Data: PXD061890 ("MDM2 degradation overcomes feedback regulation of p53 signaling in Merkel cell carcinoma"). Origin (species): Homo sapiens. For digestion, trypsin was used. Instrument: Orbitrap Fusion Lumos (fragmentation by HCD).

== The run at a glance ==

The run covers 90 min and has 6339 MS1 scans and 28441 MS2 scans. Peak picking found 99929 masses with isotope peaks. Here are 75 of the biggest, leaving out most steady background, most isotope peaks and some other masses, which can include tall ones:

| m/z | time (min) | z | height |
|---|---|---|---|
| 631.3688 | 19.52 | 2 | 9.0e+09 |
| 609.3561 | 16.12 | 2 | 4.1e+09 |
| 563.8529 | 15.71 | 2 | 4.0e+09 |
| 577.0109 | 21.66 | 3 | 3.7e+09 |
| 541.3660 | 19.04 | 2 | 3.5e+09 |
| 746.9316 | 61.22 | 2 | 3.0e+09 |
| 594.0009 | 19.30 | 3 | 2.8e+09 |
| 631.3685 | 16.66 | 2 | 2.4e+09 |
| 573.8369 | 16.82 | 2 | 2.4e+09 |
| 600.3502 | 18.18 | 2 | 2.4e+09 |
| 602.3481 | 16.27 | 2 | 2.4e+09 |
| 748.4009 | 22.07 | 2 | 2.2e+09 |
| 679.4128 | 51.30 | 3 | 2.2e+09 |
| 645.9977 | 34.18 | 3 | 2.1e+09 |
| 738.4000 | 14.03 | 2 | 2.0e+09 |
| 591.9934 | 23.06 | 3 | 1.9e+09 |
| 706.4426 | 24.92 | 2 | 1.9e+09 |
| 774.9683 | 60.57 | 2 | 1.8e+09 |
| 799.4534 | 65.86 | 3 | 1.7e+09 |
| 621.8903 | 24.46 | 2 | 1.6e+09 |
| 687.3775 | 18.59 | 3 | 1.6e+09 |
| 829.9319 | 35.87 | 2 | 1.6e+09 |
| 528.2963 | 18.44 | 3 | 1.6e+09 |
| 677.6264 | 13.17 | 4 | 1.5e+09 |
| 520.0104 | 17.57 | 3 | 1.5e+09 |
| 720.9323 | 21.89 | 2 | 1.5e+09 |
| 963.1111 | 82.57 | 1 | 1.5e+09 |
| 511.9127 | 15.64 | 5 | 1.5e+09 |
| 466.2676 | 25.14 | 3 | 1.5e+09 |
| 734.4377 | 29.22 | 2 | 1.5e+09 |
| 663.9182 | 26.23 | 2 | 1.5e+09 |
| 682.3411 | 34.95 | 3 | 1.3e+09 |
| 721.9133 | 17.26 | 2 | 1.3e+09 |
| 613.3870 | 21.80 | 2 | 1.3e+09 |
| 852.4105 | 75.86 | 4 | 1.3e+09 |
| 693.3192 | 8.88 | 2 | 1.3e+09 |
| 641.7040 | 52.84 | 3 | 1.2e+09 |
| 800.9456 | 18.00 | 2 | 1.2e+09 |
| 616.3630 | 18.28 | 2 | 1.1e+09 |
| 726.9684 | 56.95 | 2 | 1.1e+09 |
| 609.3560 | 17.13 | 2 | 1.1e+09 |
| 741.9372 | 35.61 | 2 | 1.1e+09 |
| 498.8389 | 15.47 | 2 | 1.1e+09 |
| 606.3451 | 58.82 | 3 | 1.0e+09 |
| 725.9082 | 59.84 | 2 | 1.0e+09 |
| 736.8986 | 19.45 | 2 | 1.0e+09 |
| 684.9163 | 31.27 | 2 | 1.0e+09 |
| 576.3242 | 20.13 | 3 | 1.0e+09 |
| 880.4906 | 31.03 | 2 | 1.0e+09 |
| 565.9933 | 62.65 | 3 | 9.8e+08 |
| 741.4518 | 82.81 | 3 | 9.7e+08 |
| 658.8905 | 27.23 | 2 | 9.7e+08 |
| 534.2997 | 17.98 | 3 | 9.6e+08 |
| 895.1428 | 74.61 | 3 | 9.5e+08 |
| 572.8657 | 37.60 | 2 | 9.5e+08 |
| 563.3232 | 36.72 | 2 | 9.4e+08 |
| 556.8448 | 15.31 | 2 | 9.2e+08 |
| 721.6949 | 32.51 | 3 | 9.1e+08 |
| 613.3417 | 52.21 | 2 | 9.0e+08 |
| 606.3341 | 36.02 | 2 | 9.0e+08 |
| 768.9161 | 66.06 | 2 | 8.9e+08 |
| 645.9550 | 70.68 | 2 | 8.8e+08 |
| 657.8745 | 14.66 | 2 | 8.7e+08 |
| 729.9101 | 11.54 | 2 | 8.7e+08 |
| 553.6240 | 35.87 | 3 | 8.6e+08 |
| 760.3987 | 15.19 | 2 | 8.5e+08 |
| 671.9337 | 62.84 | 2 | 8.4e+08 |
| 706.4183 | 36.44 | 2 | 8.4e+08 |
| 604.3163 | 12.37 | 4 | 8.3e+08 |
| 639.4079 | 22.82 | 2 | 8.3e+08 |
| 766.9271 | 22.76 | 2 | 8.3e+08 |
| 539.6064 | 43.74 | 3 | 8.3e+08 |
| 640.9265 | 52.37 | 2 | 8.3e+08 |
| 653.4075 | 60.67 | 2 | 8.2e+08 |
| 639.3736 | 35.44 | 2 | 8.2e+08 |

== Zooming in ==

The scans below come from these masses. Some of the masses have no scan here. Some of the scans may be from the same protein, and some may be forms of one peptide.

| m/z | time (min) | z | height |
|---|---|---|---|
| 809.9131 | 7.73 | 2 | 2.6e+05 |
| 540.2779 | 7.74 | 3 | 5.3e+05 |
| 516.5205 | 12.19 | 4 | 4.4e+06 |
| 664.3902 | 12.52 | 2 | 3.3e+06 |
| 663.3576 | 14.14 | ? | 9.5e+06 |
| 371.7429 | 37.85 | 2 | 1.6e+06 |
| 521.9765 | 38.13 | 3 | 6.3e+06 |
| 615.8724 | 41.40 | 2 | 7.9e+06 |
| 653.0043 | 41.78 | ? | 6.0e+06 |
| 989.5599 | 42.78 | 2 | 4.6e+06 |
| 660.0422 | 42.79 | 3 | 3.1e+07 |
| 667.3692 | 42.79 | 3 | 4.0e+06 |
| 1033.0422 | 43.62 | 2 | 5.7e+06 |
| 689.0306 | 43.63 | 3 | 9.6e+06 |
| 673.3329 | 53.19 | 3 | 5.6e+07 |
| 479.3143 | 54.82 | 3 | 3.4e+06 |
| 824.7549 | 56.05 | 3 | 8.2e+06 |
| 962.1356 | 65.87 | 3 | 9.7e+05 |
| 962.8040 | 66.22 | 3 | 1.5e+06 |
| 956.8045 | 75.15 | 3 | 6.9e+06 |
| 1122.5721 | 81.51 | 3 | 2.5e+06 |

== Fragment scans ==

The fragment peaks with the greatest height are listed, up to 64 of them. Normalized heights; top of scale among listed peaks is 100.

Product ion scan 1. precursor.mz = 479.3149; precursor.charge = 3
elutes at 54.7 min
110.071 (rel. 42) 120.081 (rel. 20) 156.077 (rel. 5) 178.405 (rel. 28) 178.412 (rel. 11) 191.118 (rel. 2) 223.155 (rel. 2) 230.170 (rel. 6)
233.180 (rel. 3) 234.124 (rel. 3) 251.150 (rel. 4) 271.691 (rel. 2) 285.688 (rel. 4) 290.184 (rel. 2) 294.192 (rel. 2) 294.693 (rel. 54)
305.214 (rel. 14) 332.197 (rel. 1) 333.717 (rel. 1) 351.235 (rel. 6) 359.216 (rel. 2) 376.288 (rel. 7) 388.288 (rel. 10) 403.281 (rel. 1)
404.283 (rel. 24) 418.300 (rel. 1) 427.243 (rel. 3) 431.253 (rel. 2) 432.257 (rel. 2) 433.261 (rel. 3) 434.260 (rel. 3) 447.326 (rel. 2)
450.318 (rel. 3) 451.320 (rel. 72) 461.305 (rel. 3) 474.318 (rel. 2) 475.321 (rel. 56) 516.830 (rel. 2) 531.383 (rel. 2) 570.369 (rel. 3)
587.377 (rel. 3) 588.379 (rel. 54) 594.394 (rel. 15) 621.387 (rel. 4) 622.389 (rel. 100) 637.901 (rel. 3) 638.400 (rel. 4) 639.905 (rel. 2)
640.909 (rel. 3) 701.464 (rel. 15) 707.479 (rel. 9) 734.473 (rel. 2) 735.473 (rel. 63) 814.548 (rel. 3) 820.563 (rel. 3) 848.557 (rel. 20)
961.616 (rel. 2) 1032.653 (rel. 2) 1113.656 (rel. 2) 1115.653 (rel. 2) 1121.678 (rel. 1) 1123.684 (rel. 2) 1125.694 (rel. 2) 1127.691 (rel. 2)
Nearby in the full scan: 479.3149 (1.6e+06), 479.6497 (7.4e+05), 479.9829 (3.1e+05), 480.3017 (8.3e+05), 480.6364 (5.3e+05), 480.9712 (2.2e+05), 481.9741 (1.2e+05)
Identified fragments: y1 at 451.320, y2 at 588.379, y2++ at 294.693, y3 at 701.464, y3++ at 351.235, y4 at 814.548, y5 at 961.616, y6 at 1032.653, y6++ at 516.830, b1 at 404.283, b2 at 475.321, b3 at 622.389, b4 at 735.473, b5 at 848.557, y2-H2O at 570.369, a1 at 376.288, a2 at 447.326, a3 at 594.394, a4 at 707.479, a5 at 820.563, int(LH-CO) at 223.155, int(LH) at 251.150, int(AFL) at 332.197, immonium H at 110.071, immonium F at 120.081, intact tag at 305.214
Candidates:
1. (tmtpro)-VAFLLHK(tmtpro) - firm, 99%
Protein: Centromere protein L (CENPL, Q8N0S6)

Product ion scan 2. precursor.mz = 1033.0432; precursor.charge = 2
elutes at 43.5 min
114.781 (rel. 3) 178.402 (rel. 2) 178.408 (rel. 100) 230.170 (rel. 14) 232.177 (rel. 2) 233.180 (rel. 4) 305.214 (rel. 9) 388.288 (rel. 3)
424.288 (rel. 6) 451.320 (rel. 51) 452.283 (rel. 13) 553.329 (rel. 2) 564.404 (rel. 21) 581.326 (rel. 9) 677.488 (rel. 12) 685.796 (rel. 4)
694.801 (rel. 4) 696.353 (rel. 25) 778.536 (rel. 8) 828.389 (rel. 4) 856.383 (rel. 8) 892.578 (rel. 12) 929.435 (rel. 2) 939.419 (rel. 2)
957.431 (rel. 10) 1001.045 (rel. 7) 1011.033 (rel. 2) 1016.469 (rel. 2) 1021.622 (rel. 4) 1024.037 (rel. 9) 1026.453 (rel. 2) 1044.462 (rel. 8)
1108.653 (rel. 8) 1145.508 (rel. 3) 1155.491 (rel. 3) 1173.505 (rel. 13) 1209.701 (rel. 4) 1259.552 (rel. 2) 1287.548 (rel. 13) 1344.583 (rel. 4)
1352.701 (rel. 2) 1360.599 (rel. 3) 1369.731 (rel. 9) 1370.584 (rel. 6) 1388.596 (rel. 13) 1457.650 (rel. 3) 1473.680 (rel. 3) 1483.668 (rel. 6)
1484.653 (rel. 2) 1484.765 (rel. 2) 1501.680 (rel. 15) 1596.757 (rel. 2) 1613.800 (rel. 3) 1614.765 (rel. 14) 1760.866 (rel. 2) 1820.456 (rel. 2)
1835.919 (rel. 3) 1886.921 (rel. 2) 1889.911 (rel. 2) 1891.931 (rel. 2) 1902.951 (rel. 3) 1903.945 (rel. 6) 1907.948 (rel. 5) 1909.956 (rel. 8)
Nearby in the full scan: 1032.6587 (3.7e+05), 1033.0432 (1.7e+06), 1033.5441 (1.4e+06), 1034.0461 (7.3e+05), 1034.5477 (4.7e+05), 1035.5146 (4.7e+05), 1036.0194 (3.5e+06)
Identified fragments: y1 at 451.320, y2 at 564.404, y3 at 677.488, y4 at 778.536, y5 at 892.578, y6 at 1021.622, y7 at 1108.653, y8 at 1209.701, y9 at 1369.731, y10 at 1484.765, y11 at 1613.800, b1 at 452.283, b2 at 581.326, b3 at 696.353, b4 at 856.383, b5 at 957.431, b6 at 1044.462, b7 at 1173.505, b8 at 1287.548, b9 at 1388.596, b10 at 1501.680, b11 at 1614.765, y9-NH3 at 1352.701, b5-H2O at 939.419, b6-H2O at 1026.453, b7-H2O at 1155.491, b9-H2O at 1370.584, b10-H2O at 1483.668, b10-NH3 at 1484.653, b11-H2O at 1596.757, a1 at 424.288, a2 at 553.329, a4 at 828.389, a5 at 929.435, a6 at 1016.469, a7 at 1145.508, a8 at 1259.552, a9 at 1360.599, a10 at 1473.680, parent-H2O++ at 1024.037, intact tag at 305.214
Candidates:
1. (tmtpro)-FEDC(cam)TSENTLIK(tmtpro) - firm, 99%
Protein: Pre-mRNA-splicing factor ATP-dependent RNA helicase PRP16 (DHX38, Q92620)

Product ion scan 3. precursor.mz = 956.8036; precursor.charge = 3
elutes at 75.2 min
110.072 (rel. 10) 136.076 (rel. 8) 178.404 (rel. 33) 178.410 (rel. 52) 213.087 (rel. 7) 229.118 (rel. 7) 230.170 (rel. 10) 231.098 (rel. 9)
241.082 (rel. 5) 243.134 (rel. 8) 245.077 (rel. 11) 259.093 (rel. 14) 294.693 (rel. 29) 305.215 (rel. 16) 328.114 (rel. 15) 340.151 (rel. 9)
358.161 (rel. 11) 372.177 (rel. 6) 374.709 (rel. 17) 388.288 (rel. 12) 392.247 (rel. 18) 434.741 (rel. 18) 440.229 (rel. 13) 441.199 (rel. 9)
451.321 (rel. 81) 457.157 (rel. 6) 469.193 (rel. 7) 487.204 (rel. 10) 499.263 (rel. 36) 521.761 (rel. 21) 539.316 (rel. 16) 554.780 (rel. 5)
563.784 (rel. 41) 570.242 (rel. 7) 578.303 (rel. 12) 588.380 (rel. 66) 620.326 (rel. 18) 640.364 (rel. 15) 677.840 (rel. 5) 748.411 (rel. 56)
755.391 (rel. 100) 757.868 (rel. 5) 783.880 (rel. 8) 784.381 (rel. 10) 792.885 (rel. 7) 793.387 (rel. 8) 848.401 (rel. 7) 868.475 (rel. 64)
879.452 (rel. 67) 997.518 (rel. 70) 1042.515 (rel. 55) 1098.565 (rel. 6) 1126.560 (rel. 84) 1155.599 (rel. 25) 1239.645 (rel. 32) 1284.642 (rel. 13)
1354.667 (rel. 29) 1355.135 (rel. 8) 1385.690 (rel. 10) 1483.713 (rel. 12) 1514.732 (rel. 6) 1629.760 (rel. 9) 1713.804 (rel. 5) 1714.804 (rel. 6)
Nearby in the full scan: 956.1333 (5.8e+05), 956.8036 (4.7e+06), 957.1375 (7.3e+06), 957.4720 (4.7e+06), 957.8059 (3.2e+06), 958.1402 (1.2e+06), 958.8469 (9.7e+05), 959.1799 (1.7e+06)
Identified fragments: y1 at 451.321, y2 at 588.380, y2++ at 294.693, y3 at 748.411, y3++ at 374.709, y4 at 879.452, y4++ at 440.229, y5 at 1042.515, y5++ at 521.761, y6 at 1155.599, y6++ at 578.303, y7 at 1284.642, y8 at 1385.690, y9 at 1514.732, y9++ at 757.868, y10 at 1629.760, b1 at 392.247, b2 at 539.316, b3 at 640.364, b4 at 755.391, b5 at 868.475, b6 at 997.518, b7 at 1126.560, b8 at 1239.645, b9 at 1354.667, b10 at 1483.713, b12 at 1713.804, a7 at 1098.565, int(ET-H2O) at 213.087, int(DL) at 229.118, int(ET) at 231.098, int(EE-H2O) at 241.082, int(LE) at 243.134, int(DE) at 245.077, int(EE) at 259.093, int(DLE-H2O) at 340.151, int(DLE) at 358.161, int(LEE) at 372.177, int(DLEE) at 487.204, immonium H at 110.072, immonium Y at 136.076, intact tag at 305.215, b12 iso1 at 1714.804
Candidates:
1. (tmtpro)-SFTDLEELDETELYMC(cam)HK(tmtpro) - firm, 99%
Protein: Ubiquitin carboxyl-terminal hydrolase 3 (USP3, Q9Y6I4)

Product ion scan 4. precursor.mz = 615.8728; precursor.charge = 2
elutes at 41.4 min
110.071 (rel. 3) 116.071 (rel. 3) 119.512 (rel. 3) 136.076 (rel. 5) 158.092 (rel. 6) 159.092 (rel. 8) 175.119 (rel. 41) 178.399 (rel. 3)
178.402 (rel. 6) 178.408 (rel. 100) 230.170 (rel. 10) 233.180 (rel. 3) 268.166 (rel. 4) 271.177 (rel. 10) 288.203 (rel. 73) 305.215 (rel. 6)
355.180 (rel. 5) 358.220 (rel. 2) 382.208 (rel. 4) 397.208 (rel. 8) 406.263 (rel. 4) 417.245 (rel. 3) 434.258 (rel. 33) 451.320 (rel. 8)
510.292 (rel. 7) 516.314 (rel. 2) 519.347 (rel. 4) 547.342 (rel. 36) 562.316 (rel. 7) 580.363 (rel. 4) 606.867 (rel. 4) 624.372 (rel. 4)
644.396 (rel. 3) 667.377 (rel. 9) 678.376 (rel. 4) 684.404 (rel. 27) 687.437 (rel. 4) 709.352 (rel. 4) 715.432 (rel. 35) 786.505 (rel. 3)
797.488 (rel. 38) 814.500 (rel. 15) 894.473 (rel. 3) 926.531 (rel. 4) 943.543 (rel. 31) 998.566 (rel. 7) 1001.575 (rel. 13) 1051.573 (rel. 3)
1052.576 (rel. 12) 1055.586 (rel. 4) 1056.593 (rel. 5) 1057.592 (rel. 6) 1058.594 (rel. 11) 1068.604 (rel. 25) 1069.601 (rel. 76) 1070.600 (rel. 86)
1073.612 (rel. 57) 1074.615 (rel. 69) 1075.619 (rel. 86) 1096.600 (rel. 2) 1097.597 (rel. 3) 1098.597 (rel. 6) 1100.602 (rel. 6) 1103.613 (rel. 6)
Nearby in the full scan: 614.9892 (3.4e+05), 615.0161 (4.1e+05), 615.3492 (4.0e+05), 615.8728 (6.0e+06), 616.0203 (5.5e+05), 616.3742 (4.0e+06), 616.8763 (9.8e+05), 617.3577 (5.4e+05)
Identified fragments: y1 at 175.119, y2 at 288.203, y3 at 417.245, y4 at 516.314, y6 at 684.404, y7 at 797.488, b1 at 434.258, b2 at 547.342, b3 at 644.396, b4 at 715.432, b5 at 814.500, b6 at 943.543, y1-NH3 at 158.092, y2-NH3 at 271.177, y6-NH3 at 667.377, a1 at 406.263, a2 at 519.347, a4 at 687.437, a5 at 786.505, parent-H2O++ at 606.867, int(PAV) at 268.166, int(PAVE) at 397.208, int(PAVEL) at 510.292, intact tag at 305.215
Candidates:
1. (tmtpro)-ELPAVELR - firm, 99%
Protein: Ubiquitin carboxyl-terminal hydrolase 3 (USP3, Q9Y6I4)

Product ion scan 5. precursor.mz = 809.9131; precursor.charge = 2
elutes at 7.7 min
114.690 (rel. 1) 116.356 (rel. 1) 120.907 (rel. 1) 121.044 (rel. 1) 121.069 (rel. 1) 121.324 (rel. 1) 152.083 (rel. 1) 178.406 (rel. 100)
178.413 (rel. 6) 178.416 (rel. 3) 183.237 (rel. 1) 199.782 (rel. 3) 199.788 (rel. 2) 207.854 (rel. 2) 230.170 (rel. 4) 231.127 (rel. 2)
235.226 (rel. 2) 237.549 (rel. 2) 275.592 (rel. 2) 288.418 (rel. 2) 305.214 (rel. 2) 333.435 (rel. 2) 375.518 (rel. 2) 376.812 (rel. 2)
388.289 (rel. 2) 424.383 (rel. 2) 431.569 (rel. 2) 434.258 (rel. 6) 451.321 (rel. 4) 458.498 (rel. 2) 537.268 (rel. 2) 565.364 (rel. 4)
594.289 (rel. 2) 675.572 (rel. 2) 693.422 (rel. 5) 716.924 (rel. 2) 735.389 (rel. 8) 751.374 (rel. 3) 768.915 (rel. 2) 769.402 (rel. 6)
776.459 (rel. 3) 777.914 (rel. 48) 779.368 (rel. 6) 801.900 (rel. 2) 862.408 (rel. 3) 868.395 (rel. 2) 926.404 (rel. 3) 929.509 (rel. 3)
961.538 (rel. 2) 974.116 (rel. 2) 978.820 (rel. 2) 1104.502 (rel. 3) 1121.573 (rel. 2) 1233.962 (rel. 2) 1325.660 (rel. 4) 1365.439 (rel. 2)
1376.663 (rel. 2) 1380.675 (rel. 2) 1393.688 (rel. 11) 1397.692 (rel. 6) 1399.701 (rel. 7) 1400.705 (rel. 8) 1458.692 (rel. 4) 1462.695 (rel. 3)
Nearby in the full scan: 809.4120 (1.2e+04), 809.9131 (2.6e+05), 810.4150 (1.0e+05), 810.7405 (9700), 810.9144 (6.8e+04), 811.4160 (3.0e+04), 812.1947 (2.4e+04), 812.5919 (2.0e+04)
Identified fragments: y1 at 451.321, y2 at 565.364, y3 at 693.422, b1 at 434.258, b2 at 594.289, b4 at 779.368, b5 at 926.404, y4-CH4SO at 776.459, y6-CH4SO at 961.538, y7-CH4SO at 1121.573, b5-CH4SO at 862.408, b7-CH4SO at 1104.502, a4 at 751.374, parent-CH4SO++ at 777.914, intact tag at 305.214
Candidates:
1. (tmtpro)-EC(cam)GQM(ox)QNK(tmtpro) - good, 90%
Protein: UBX domain-containing protein 7 (UBXN7, O94888)

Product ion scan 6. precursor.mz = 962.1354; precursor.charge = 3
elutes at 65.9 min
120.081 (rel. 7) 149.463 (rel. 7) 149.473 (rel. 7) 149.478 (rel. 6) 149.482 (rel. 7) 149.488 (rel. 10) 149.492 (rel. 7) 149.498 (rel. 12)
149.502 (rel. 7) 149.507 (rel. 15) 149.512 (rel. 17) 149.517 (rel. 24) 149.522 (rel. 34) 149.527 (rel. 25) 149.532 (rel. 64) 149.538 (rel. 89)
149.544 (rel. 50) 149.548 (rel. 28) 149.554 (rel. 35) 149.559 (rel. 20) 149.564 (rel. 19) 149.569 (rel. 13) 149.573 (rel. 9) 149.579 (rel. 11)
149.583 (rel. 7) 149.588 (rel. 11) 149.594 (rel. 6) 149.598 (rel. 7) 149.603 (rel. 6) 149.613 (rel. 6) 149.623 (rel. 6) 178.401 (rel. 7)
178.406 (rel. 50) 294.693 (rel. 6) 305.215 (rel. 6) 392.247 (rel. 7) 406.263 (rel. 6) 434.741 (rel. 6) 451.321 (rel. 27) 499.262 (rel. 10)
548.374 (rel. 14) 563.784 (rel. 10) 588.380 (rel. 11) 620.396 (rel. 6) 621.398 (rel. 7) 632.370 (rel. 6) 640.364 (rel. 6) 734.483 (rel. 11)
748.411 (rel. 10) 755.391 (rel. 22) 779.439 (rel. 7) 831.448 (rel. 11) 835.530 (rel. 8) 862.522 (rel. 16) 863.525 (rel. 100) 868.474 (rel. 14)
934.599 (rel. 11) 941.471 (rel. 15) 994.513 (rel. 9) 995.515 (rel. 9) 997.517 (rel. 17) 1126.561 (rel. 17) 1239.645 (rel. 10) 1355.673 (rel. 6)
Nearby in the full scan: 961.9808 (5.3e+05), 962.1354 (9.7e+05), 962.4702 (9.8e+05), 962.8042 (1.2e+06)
Compared with scan 3, this peptide measures about 16.00 Da heavier. Shared peaks include scan 3's b5, b6, b7, b8, y1, y2, y2++ and y3.
Identified fragments: y1 at 451.321, y2 at 588.380, y2++ at 294.693, y3 at 748.411, b1 at 392.247, b3 at 640.364, b4 at 755.391, b5 at 868.474, b6 at 997.517, b7 at 1126.561, b8 at 1239.645, y4-CH4SO at 831.448, y5-CH4SO at 994.513, immonium F at 120.081, intact tag at 305.215, y5-CH4SO iso1 at 995.515
Candidates:
1. (tmtpro)-SFTDLEELDETELYM(ox)C(cam)HK(tmtpro) - good, 90%
Protein: Ubiquitin carboxyl-terminal hydrolase 3 (USP3, Q9Y6I4)

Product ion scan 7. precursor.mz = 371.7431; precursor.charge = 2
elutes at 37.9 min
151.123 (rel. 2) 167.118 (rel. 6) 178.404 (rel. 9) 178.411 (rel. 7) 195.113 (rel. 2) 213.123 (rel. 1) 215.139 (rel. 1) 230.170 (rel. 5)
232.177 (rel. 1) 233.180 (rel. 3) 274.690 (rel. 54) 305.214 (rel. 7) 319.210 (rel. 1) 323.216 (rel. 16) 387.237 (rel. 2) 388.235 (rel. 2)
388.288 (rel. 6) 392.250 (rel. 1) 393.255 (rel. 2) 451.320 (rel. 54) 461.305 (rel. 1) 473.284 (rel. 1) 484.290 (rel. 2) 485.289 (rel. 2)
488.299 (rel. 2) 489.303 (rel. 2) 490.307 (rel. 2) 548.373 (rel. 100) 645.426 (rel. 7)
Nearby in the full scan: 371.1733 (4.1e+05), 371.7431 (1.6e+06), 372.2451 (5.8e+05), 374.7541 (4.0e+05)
Identified fragments: none
Candidates: unknown

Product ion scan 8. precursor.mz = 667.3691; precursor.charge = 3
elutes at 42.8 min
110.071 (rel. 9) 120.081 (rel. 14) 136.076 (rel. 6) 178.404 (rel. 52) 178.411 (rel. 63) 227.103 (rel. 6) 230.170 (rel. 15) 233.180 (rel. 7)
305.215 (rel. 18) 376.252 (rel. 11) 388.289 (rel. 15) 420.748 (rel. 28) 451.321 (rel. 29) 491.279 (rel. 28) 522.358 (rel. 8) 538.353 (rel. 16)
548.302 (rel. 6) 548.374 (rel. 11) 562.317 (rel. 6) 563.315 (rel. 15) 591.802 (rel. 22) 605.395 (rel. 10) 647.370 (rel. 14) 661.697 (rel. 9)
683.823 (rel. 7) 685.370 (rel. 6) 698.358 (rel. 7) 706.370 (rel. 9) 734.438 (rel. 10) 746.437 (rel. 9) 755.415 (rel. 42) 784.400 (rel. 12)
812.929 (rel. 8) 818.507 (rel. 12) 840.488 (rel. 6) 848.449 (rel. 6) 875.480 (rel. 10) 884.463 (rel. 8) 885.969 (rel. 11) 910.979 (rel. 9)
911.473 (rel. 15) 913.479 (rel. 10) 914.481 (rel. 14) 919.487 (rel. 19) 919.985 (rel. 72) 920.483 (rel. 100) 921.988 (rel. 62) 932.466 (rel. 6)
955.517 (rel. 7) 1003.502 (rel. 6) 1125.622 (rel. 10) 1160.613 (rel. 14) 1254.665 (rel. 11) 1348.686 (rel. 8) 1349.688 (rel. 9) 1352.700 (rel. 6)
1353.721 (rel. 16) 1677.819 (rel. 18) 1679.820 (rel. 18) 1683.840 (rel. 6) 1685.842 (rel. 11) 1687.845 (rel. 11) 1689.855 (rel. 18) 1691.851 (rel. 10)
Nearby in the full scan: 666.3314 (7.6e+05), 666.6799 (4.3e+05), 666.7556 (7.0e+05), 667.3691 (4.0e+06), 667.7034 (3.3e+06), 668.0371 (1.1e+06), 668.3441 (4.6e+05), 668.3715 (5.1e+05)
Identified fragments: none
Candidates: unknown

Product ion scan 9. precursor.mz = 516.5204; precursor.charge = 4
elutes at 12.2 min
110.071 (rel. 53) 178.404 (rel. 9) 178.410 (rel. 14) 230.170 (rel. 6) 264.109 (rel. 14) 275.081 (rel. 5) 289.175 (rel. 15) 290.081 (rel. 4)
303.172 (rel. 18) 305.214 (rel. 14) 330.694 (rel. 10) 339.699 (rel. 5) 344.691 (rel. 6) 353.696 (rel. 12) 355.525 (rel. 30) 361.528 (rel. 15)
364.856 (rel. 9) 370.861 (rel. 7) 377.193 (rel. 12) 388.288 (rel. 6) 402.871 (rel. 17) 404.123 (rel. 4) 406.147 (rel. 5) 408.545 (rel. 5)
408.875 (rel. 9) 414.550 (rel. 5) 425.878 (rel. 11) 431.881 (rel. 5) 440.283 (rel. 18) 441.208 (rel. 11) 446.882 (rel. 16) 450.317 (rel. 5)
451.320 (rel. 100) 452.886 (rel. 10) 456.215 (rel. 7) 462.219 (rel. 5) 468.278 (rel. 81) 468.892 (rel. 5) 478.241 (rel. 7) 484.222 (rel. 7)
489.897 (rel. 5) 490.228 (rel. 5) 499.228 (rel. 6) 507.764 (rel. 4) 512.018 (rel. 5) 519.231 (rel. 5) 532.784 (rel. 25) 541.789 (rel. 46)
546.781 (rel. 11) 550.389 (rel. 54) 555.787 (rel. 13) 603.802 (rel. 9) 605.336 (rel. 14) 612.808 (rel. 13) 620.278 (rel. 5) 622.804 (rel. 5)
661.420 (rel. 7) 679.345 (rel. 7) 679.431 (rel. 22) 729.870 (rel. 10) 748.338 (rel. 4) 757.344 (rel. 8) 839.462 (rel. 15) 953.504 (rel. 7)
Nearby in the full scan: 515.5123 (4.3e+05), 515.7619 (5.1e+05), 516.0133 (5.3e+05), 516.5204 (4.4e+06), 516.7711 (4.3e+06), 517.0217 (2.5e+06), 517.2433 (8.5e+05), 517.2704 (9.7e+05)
Identified fragments: none
Candidates: unknown

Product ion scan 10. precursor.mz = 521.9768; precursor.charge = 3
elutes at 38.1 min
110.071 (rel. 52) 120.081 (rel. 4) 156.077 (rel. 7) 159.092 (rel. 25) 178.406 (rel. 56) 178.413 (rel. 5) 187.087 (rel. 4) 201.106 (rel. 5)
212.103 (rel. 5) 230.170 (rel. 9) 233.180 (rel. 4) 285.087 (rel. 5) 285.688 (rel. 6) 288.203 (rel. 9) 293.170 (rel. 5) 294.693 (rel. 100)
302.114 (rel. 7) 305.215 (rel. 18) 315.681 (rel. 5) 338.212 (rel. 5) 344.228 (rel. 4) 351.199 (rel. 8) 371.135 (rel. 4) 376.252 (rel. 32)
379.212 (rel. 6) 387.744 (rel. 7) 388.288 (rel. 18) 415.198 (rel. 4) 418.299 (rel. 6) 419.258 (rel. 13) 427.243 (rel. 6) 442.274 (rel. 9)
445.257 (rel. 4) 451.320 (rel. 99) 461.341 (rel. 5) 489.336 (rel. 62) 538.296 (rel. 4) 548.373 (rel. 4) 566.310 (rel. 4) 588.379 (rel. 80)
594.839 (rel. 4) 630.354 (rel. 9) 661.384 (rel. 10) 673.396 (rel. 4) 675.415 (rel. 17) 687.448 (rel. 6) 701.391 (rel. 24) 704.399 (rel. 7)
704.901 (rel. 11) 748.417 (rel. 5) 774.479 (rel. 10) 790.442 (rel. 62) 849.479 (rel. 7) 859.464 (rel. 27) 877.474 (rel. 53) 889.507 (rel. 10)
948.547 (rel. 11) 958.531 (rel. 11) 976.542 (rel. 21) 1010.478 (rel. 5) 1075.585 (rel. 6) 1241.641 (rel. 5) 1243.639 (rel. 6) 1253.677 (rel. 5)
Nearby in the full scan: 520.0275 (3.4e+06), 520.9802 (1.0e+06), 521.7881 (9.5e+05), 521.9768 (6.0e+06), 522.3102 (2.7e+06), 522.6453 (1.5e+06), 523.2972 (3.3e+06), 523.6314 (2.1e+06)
Identified fragments: y1 at 451.320, y2 at 588.379, y2++ at 294.693, y3 at 687.448, y3++ at 344.228, y4 at 774.479, y4++ at 387.744, y5 at 889.507, y5++ at 445.257, y6 at 1075.585, y6++ at 538.296, y7++ at 594.839, b1 at 376.252, b2 at 489.336, b3 at 675.415, b4 at 790.442, b5 at 877.474, b6 at 976.542, b5-H2O at 859.464, b6-H2O at 958.531, a2 at 461.341, a5 at 849.479, a6 at 948.547, int(WD) at 302.114, int(LWD) at 415.198, immonium H at 110.071, immonium W at 159.092, intact tag at 305.215
Candidates:
1. (tmtpro)-ALWDSVHK(tmtpro) - firm, 99%
Protein: Centromere protein L (CENPL, Q8N0S6)

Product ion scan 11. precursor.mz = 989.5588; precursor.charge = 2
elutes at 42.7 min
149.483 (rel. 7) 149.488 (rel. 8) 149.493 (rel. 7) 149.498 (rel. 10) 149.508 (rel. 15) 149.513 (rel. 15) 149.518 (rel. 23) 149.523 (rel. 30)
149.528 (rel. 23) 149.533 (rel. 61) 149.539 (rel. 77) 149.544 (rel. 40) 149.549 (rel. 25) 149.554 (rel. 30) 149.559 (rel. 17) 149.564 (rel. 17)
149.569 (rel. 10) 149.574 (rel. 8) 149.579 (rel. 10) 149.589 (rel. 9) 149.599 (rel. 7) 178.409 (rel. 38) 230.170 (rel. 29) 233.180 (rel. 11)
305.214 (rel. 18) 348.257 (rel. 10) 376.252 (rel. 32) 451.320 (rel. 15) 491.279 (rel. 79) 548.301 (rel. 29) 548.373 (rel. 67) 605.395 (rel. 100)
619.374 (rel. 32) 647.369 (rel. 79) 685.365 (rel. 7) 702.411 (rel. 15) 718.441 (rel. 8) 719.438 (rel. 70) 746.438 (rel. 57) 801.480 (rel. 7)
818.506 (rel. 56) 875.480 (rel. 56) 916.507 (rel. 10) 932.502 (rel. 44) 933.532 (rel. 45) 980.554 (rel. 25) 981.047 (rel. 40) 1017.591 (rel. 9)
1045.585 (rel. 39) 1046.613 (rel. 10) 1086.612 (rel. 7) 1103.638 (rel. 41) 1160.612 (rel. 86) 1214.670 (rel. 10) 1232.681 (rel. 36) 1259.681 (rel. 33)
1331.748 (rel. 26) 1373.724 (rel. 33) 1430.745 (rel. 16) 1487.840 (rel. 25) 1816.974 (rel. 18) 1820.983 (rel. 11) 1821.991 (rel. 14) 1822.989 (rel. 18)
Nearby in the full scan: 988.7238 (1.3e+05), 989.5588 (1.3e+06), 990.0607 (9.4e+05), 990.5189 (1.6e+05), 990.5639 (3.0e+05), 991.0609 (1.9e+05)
Identified fragments: y1 at 451.320, y2 at 548.373, y3 at 605.395, y4 at 719.438, y5 at 818.506, y6 at 933.532, y7 at 1046.613, y8 at 1103.638, y9 at 1232.681, y10 at 1331.748, y12 at 1487.840, b1 at 376.252, b2 at 491.279, b3 at 548.301, b4 at 647.369, b5 at 746.438, b6 at 875.480, b7 at 932.502, b8 at 1045.585, b9 at 1160.612, b10 at 1259.681, b11 at 1373.724, b12 at 1430.745, y4-NH3 at 702.411, y5-NH3 at 801.480, y6-NH3 at 916.507, y8-NH3 at 1086.612, y9-H2O at 1214.670, a1 at 348.257, a4 at 619.374, a5 at 718.441, a8 at 1017.591, parent-H2O++ at 980.554, parent-NH3++ at 981.047, intact tag at 305.214
Candidates:
1. (tmtpro)-ADGVVEGIDVNGPK(tmtpro) - firm, 99%
Protein: UBX domain-containing protein 7 (UBXN7, O94888)

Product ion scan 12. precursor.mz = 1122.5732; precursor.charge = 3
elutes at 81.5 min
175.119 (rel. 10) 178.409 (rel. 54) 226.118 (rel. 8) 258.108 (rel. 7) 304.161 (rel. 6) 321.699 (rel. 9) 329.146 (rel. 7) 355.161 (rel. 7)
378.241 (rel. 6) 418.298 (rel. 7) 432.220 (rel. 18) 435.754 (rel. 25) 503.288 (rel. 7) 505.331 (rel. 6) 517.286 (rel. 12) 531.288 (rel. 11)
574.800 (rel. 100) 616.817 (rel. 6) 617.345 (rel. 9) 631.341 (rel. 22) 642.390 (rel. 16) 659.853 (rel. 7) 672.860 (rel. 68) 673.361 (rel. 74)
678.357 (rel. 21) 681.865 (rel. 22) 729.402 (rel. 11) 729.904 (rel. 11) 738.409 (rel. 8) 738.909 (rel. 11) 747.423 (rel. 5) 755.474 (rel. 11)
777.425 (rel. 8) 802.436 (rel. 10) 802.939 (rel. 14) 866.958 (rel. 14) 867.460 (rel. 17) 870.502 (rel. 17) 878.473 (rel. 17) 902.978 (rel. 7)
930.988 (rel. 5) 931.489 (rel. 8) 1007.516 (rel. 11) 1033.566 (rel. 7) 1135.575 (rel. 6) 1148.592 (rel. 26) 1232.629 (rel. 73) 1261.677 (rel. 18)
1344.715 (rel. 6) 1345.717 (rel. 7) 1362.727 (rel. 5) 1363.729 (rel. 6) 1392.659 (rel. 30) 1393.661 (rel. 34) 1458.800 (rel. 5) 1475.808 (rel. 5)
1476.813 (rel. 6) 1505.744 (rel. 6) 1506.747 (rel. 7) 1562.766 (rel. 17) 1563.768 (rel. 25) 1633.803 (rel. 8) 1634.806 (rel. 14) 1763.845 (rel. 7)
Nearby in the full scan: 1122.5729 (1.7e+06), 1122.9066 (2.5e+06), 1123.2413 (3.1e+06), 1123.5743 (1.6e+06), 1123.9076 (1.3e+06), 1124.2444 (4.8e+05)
Identified fragments: y1 at 175.119, y2 at 304.161, y3 at 432.220, y4 at 531.288, y5 at 678.357, y6 at 777.425, y7 at 878.473, y8 at 1007.516, y9 at 1135.575, y10 at 1232.629, y10++ at 616.817, y11 at 1392.659, y12 at 1505.744, y13 at 1562.766, y14 at 1633.803, b1 at 418.298, b2 at 505.331, b3 at 642.390, b3++ at 321.699, b4 at 755.474, b4++ at 378.241, b5 at 870.502, b5++ at 435.754, b6 at 1033.566, b6++ at 517.286, b7 at 1148.592, b7++ at 574.800, b8 at 1261.677, b8++ at 631.341, b9 at 1362.727, b9++ at 681.865, b10 at 1475.808, b10++ at 738.409, b11++ at 802.436, b12++ at 866.958, b14++ at 930.988, b9-H2O at 1344.715, b9-H2O++ at 672.860, b10-H2O++ at 729.402, int(PQ) at 226.118, int(QE) at 258.108, int(QEA) at 329.146, int(PQE) at 355.161, b9-H2O++ iso1 at 673.361, b10-H2O++ iso1 at 729.904, b10++ iso1 at 738.909, b11++ iso1 at 802.939, b12++ iso1 at 867.460, b14++ iso1 at 931.489, b9-H2O iso1 at 1345.717, b9 iso1 at 1363.729, y11 iso1 at 1393.661, b10 iso1 at 1476.813, y12 iso1 at 1506.747, y13 iso1 at 1563.768, y14 iso1 at 1634.806
Candidates:
1. (tmtpro)-LSHLDYDITLQEAGLC(cam)PQETVFVQER - firm, 99%
Protein: UBX domain-containing protein 7 (UBXN7, O94888)

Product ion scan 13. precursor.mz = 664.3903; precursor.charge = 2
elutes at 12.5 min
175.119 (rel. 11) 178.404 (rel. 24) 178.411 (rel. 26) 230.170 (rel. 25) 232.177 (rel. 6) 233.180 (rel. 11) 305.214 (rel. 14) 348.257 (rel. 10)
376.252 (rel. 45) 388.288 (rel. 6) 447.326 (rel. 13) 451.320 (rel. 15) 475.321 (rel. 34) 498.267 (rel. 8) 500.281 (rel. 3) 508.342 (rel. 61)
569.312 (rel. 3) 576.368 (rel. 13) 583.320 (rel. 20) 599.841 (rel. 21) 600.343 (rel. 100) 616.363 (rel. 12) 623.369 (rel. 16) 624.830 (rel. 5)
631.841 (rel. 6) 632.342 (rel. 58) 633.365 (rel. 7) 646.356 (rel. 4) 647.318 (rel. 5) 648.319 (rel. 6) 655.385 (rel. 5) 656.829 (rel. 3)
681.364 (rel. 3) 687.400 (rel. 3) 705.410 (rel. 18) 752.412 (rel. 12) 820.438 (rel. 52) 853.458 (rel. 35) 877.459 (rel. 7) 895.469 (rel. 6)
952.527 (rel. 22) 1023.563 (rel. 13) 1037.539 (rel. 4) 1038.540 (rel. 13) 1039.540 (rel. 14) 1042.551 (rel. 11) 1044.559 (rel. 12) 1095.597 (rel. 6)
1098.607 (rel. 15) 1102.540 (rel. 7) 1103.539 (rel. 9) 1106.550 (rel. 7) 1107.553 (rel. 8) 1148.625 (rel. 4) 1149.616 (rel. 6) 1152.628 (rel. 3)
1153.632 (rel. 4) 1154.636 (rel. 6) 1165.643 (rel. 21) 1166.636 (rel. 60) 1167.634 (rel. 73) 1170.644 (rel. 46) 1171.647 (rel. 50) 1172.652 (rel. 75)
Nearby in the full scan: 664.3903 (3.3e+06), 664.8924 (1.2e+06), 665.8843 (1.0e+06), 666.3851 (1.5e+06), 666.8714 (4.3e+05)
Identified fragments: y1 at 451.320, y2 at 508.342, y3 at 623.369, y4 at 752.412, y5 at 853.458, y6 at 952.527, b1 at 376.252, b2 at 475.321, b3 at 576.368, b4 at 705.410, b5 at 820.438, b6 at 877.459, b4-H2O at 687.400, a1 at 348.257, a2 at 447.326, parent-H2O++ at 655.385, intact tag at 305.214
Candidates:
1. (tmtpro)-AVTEDGK(tmtpro) - firm, 99%
Protein: Pre-mRNA-splicing factor ATP-dependent RNA helicase PRP16 (DHX38, Q92620)

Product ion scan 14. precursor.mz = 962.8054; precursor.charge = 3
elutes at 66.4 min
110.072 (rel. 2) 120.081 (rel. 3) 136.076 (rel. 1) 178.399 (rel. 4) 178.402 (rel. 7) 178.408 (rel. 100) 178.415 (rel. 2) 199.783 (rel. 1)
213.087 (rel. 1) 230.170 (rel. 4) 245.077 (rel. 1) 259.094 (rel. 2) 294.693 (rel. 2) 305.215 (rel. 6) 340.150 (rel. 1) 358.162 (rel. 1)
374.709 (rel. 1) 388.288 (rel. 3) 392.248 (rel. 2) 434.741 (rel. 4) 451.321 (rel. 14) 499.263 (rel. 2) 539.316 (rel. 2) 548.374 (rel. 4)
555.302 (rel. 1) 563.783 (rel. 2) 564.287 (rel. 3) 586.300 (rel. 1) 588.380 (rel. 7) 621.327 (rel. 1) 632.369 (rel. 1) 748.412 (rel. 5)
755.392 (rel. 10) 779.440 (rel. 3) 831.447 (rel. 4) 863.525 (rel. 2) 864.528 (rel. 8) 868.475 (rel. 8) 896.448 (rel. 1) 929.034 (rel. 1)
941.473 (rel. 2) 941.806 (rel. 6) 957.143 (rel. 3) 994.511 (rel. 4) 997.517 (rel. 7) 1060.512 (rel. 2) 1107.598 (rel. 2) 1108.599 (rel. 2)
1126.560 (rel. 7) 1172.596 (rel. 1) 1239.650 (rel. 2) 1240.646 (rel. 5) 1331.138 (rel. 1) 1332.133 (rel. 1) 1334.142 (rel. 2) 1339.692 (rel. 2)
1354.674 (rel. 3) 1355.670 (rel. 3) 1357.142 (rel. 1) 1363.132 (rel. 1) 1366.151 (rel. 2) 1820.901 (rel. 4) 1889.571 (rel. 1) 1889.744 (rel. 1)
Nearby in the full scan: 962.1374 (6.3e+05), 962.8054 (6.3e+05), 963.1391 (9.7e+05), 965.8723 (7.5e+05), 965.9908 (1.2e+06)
Identified fragments: y1 at 451.321, y2 at 588.380, y2++ at 294.693, y3 at 748.412, y3++ at 374.709, y6++ at 586.300, b1 at 392.248, b2 at 539.316, b4 at 755.392, b5 at 868.475, b6 at 997.517, b7 at 1126.560, b8 at 1239.650, b9 at 1354.674, y4-CH4SO at 831.447, y5-CH4SO at 994.511, y6-CH4SO at 1107.598, int(DLE-H2O) at 340.150, int(DLE) at 358.162, immonium H at 110.072, immonium F at 120.081, immonium Y at 136.076, intact tag at 305.215, y6-CH4SO iso1 at 1108.599, b8 iso1 at 1240.646, b9 iso1 at 1355.670
Candidates:
1. (tmtpro)-SFTDLEELDETELYM(ox)C(cam)HK(tmtpro) via the M+2 peak - firm, 99%
Protein: Ubiquitin carboxyl-terminal hydrolase 3 (USP3, Q9Y6I4)

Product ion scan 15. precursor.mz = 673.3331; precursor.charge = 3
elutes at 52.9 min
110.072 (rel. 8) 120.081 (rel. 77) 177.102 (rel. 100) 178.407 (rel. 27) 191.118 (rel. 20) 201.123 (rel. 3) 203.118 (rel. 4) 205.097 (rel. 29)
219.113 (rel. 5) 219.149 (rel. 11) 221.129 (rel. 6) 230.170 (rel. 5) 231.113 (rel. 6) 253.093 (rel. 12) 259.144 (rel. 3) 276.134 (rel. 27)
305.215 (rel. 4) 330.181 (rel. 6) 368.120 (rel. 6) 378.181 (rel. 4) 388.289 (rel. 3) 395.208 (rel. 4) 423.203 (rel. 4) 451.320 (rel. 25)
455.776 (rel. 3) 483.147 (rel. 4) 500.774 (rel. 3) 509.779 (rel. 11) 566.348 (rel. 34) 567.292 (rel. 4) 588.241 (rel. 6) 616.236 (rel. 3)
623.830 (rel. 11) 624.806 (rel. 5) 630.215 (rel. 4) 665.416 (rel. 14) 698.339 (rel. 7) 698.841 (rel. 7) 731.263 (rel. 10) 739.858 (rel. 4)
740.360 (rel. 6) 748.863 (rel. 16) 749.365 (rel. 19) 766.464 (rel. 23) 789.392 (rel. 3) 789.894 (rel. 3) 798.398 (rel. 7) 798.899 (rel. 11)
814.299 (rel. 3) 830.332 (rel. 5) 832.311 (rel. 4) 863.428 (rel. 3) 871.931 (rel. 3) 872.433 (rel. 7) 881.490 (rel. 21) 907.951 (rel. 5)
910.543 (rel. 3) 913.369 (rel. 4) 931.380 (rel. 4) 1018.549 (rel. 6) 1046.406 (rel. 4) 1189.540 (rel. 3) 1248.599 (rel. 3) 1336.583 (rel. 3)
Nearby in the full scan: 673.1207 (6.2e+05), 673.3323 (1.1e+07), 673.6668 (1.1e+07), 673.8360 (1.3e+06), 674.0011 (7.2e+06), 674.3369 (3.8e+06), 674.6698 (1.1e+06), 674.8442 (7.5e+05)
Identified fragments: y1 at 451.320, y2 at 566.348, y3 at 665.416, y4 at 766.464, y5 at 881.490, y6 at 1018.549, y6++ at 509.779, y7++ at 567.292, y8 at 1248.599, y8++ at 624.806, y9++ at 698.339, y10++ at 748.863, y11++ at 798.398, y12++ at 871.931, b2 at 205.097, b3 at 276.134, b4 at 423.203, y6-H2O++ at 500.774, y10-H2O++ at 739.858, y11-H2O++ at 789.392, a2 at 177.102, a4 at 395.208, int(FA-CO) at 191.118, int(VT) at 201.123, int(FA) at 219.113, int(DH) at 253.093, int(DDH) at 368.120, int(DDHD) at 483.147, immonium H at 110.072, immonium F at 120.081, intact tag at 305.215, y9++ iso1 at 698.841, y10-H2O++ iso1 at 740.360, y10++ iso1 at 749.365, y11-H2O++ iso1 at 789.894, y11++ iso1 at 798.899
Candidates:
1. GFAFVTFDDHDTVDK(tmtpro) - firm, 99%
Protein: Heterogeneous nuclear ribonucleoprotein A3 (HNRNPA3, P51991)

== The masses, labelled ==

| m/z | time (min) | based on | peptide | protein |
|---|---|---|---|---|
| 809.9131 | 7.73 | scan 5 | (tmtpro)-EC(cam)GQM(ox)QNK(tmtpro) | UBXN7 |
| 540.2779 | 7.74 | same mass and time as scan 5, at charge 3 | (tmtpro)-EC(cam)GQM(ox)QNK(tmtpro) | UBXN7 |
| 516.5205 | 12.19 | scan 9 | unknown | - |
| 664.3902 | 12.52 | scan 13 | (tmtpro)-AVTEDGK(tmtpro) | DHX38 |
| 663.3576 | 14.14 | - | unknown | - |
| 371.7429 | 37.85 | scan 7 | unknown | - |
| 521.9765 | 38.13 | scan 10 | (tmtpro)-ALWDSVHK(tmtpro) | CENPL |
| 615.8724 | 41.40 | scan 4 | (tmtpro)-ELPAVELR | USP3 |
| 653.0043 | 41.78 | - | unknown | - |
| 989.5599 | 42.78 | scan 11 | (tmtpro)-ADGVVEGIDVNGPK(tmtpro) | UBXN7 |
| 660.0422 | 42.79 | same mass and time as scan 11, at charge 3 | (tmtpro)-ADGVVEGIDVNGPK(tmtpro) | UBXN7 |
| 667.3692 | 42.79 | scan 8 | unknown | - |
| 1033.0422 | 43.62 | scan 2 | (tmtpro)-FEDC(cam)TSENTLIK(tmtpro) | DHX38 |
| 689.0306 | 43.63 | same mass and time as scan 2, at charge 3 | (tmtpro)-FEDC(cam)TSENTLIK(tmtpro) | DHX38 |
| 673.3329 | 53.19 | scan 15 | GFAFVTFDDHDTVDK(tmtpro) | HNRNPA3 |
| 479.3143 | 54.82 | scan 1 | (tmtpro)-VAFLLHK(tmtpro) | CENPL |
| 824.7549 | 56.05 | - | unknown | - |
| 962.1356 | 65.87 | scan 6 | (tmtpro)-SFTDLEELDETELYM(ox)C(cam)HK(tmtpro) | USP3 |
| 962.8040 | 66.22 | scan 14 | (tmtpro)-SFTDLEELDETELYM(ox)C(cam)HK(tmtpro) via the M+2 peak | USP3 |
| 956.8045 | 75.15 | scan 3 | (tmtpro)-SFTDLEELDETELYMC(cam)HK(tmtpro) | USP3 |
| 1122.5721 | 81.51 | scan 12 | (tmtpro)-LSHLDYDITLQEAGLC(cam)PQETVFVQER | UBXN7 |

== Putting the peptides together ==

- Scans 1 and 10: 2 peptides of Centromere protein L (CENPL, Q8N0S6). These scans cover residues 64-70 and 263-270 of its 344 residues.
- Scans 2 and 13: 2 peptides of Pre-mRNA-splicing factor ATP-dependent RNA helicase PRP16 (DHX38, Q92620). These scans cover residues 490-496 and 615-626 of its 1227 residues.
- Scans 3, 4, 6 and 14: 2 peptides of Ubiquitin carboxyl-terminal hydrolase 3 (USP3, Q9Y6I4). These scans cover residues 189-196 and 370-387 of its 520 residues.
- Scans 5, 11 and 12: 3 peptides of UBX domain-containing protein 7 (UBXN7, O94888). These scans cover residues 159-166, 399-412 and 463-488 of its 489 residues.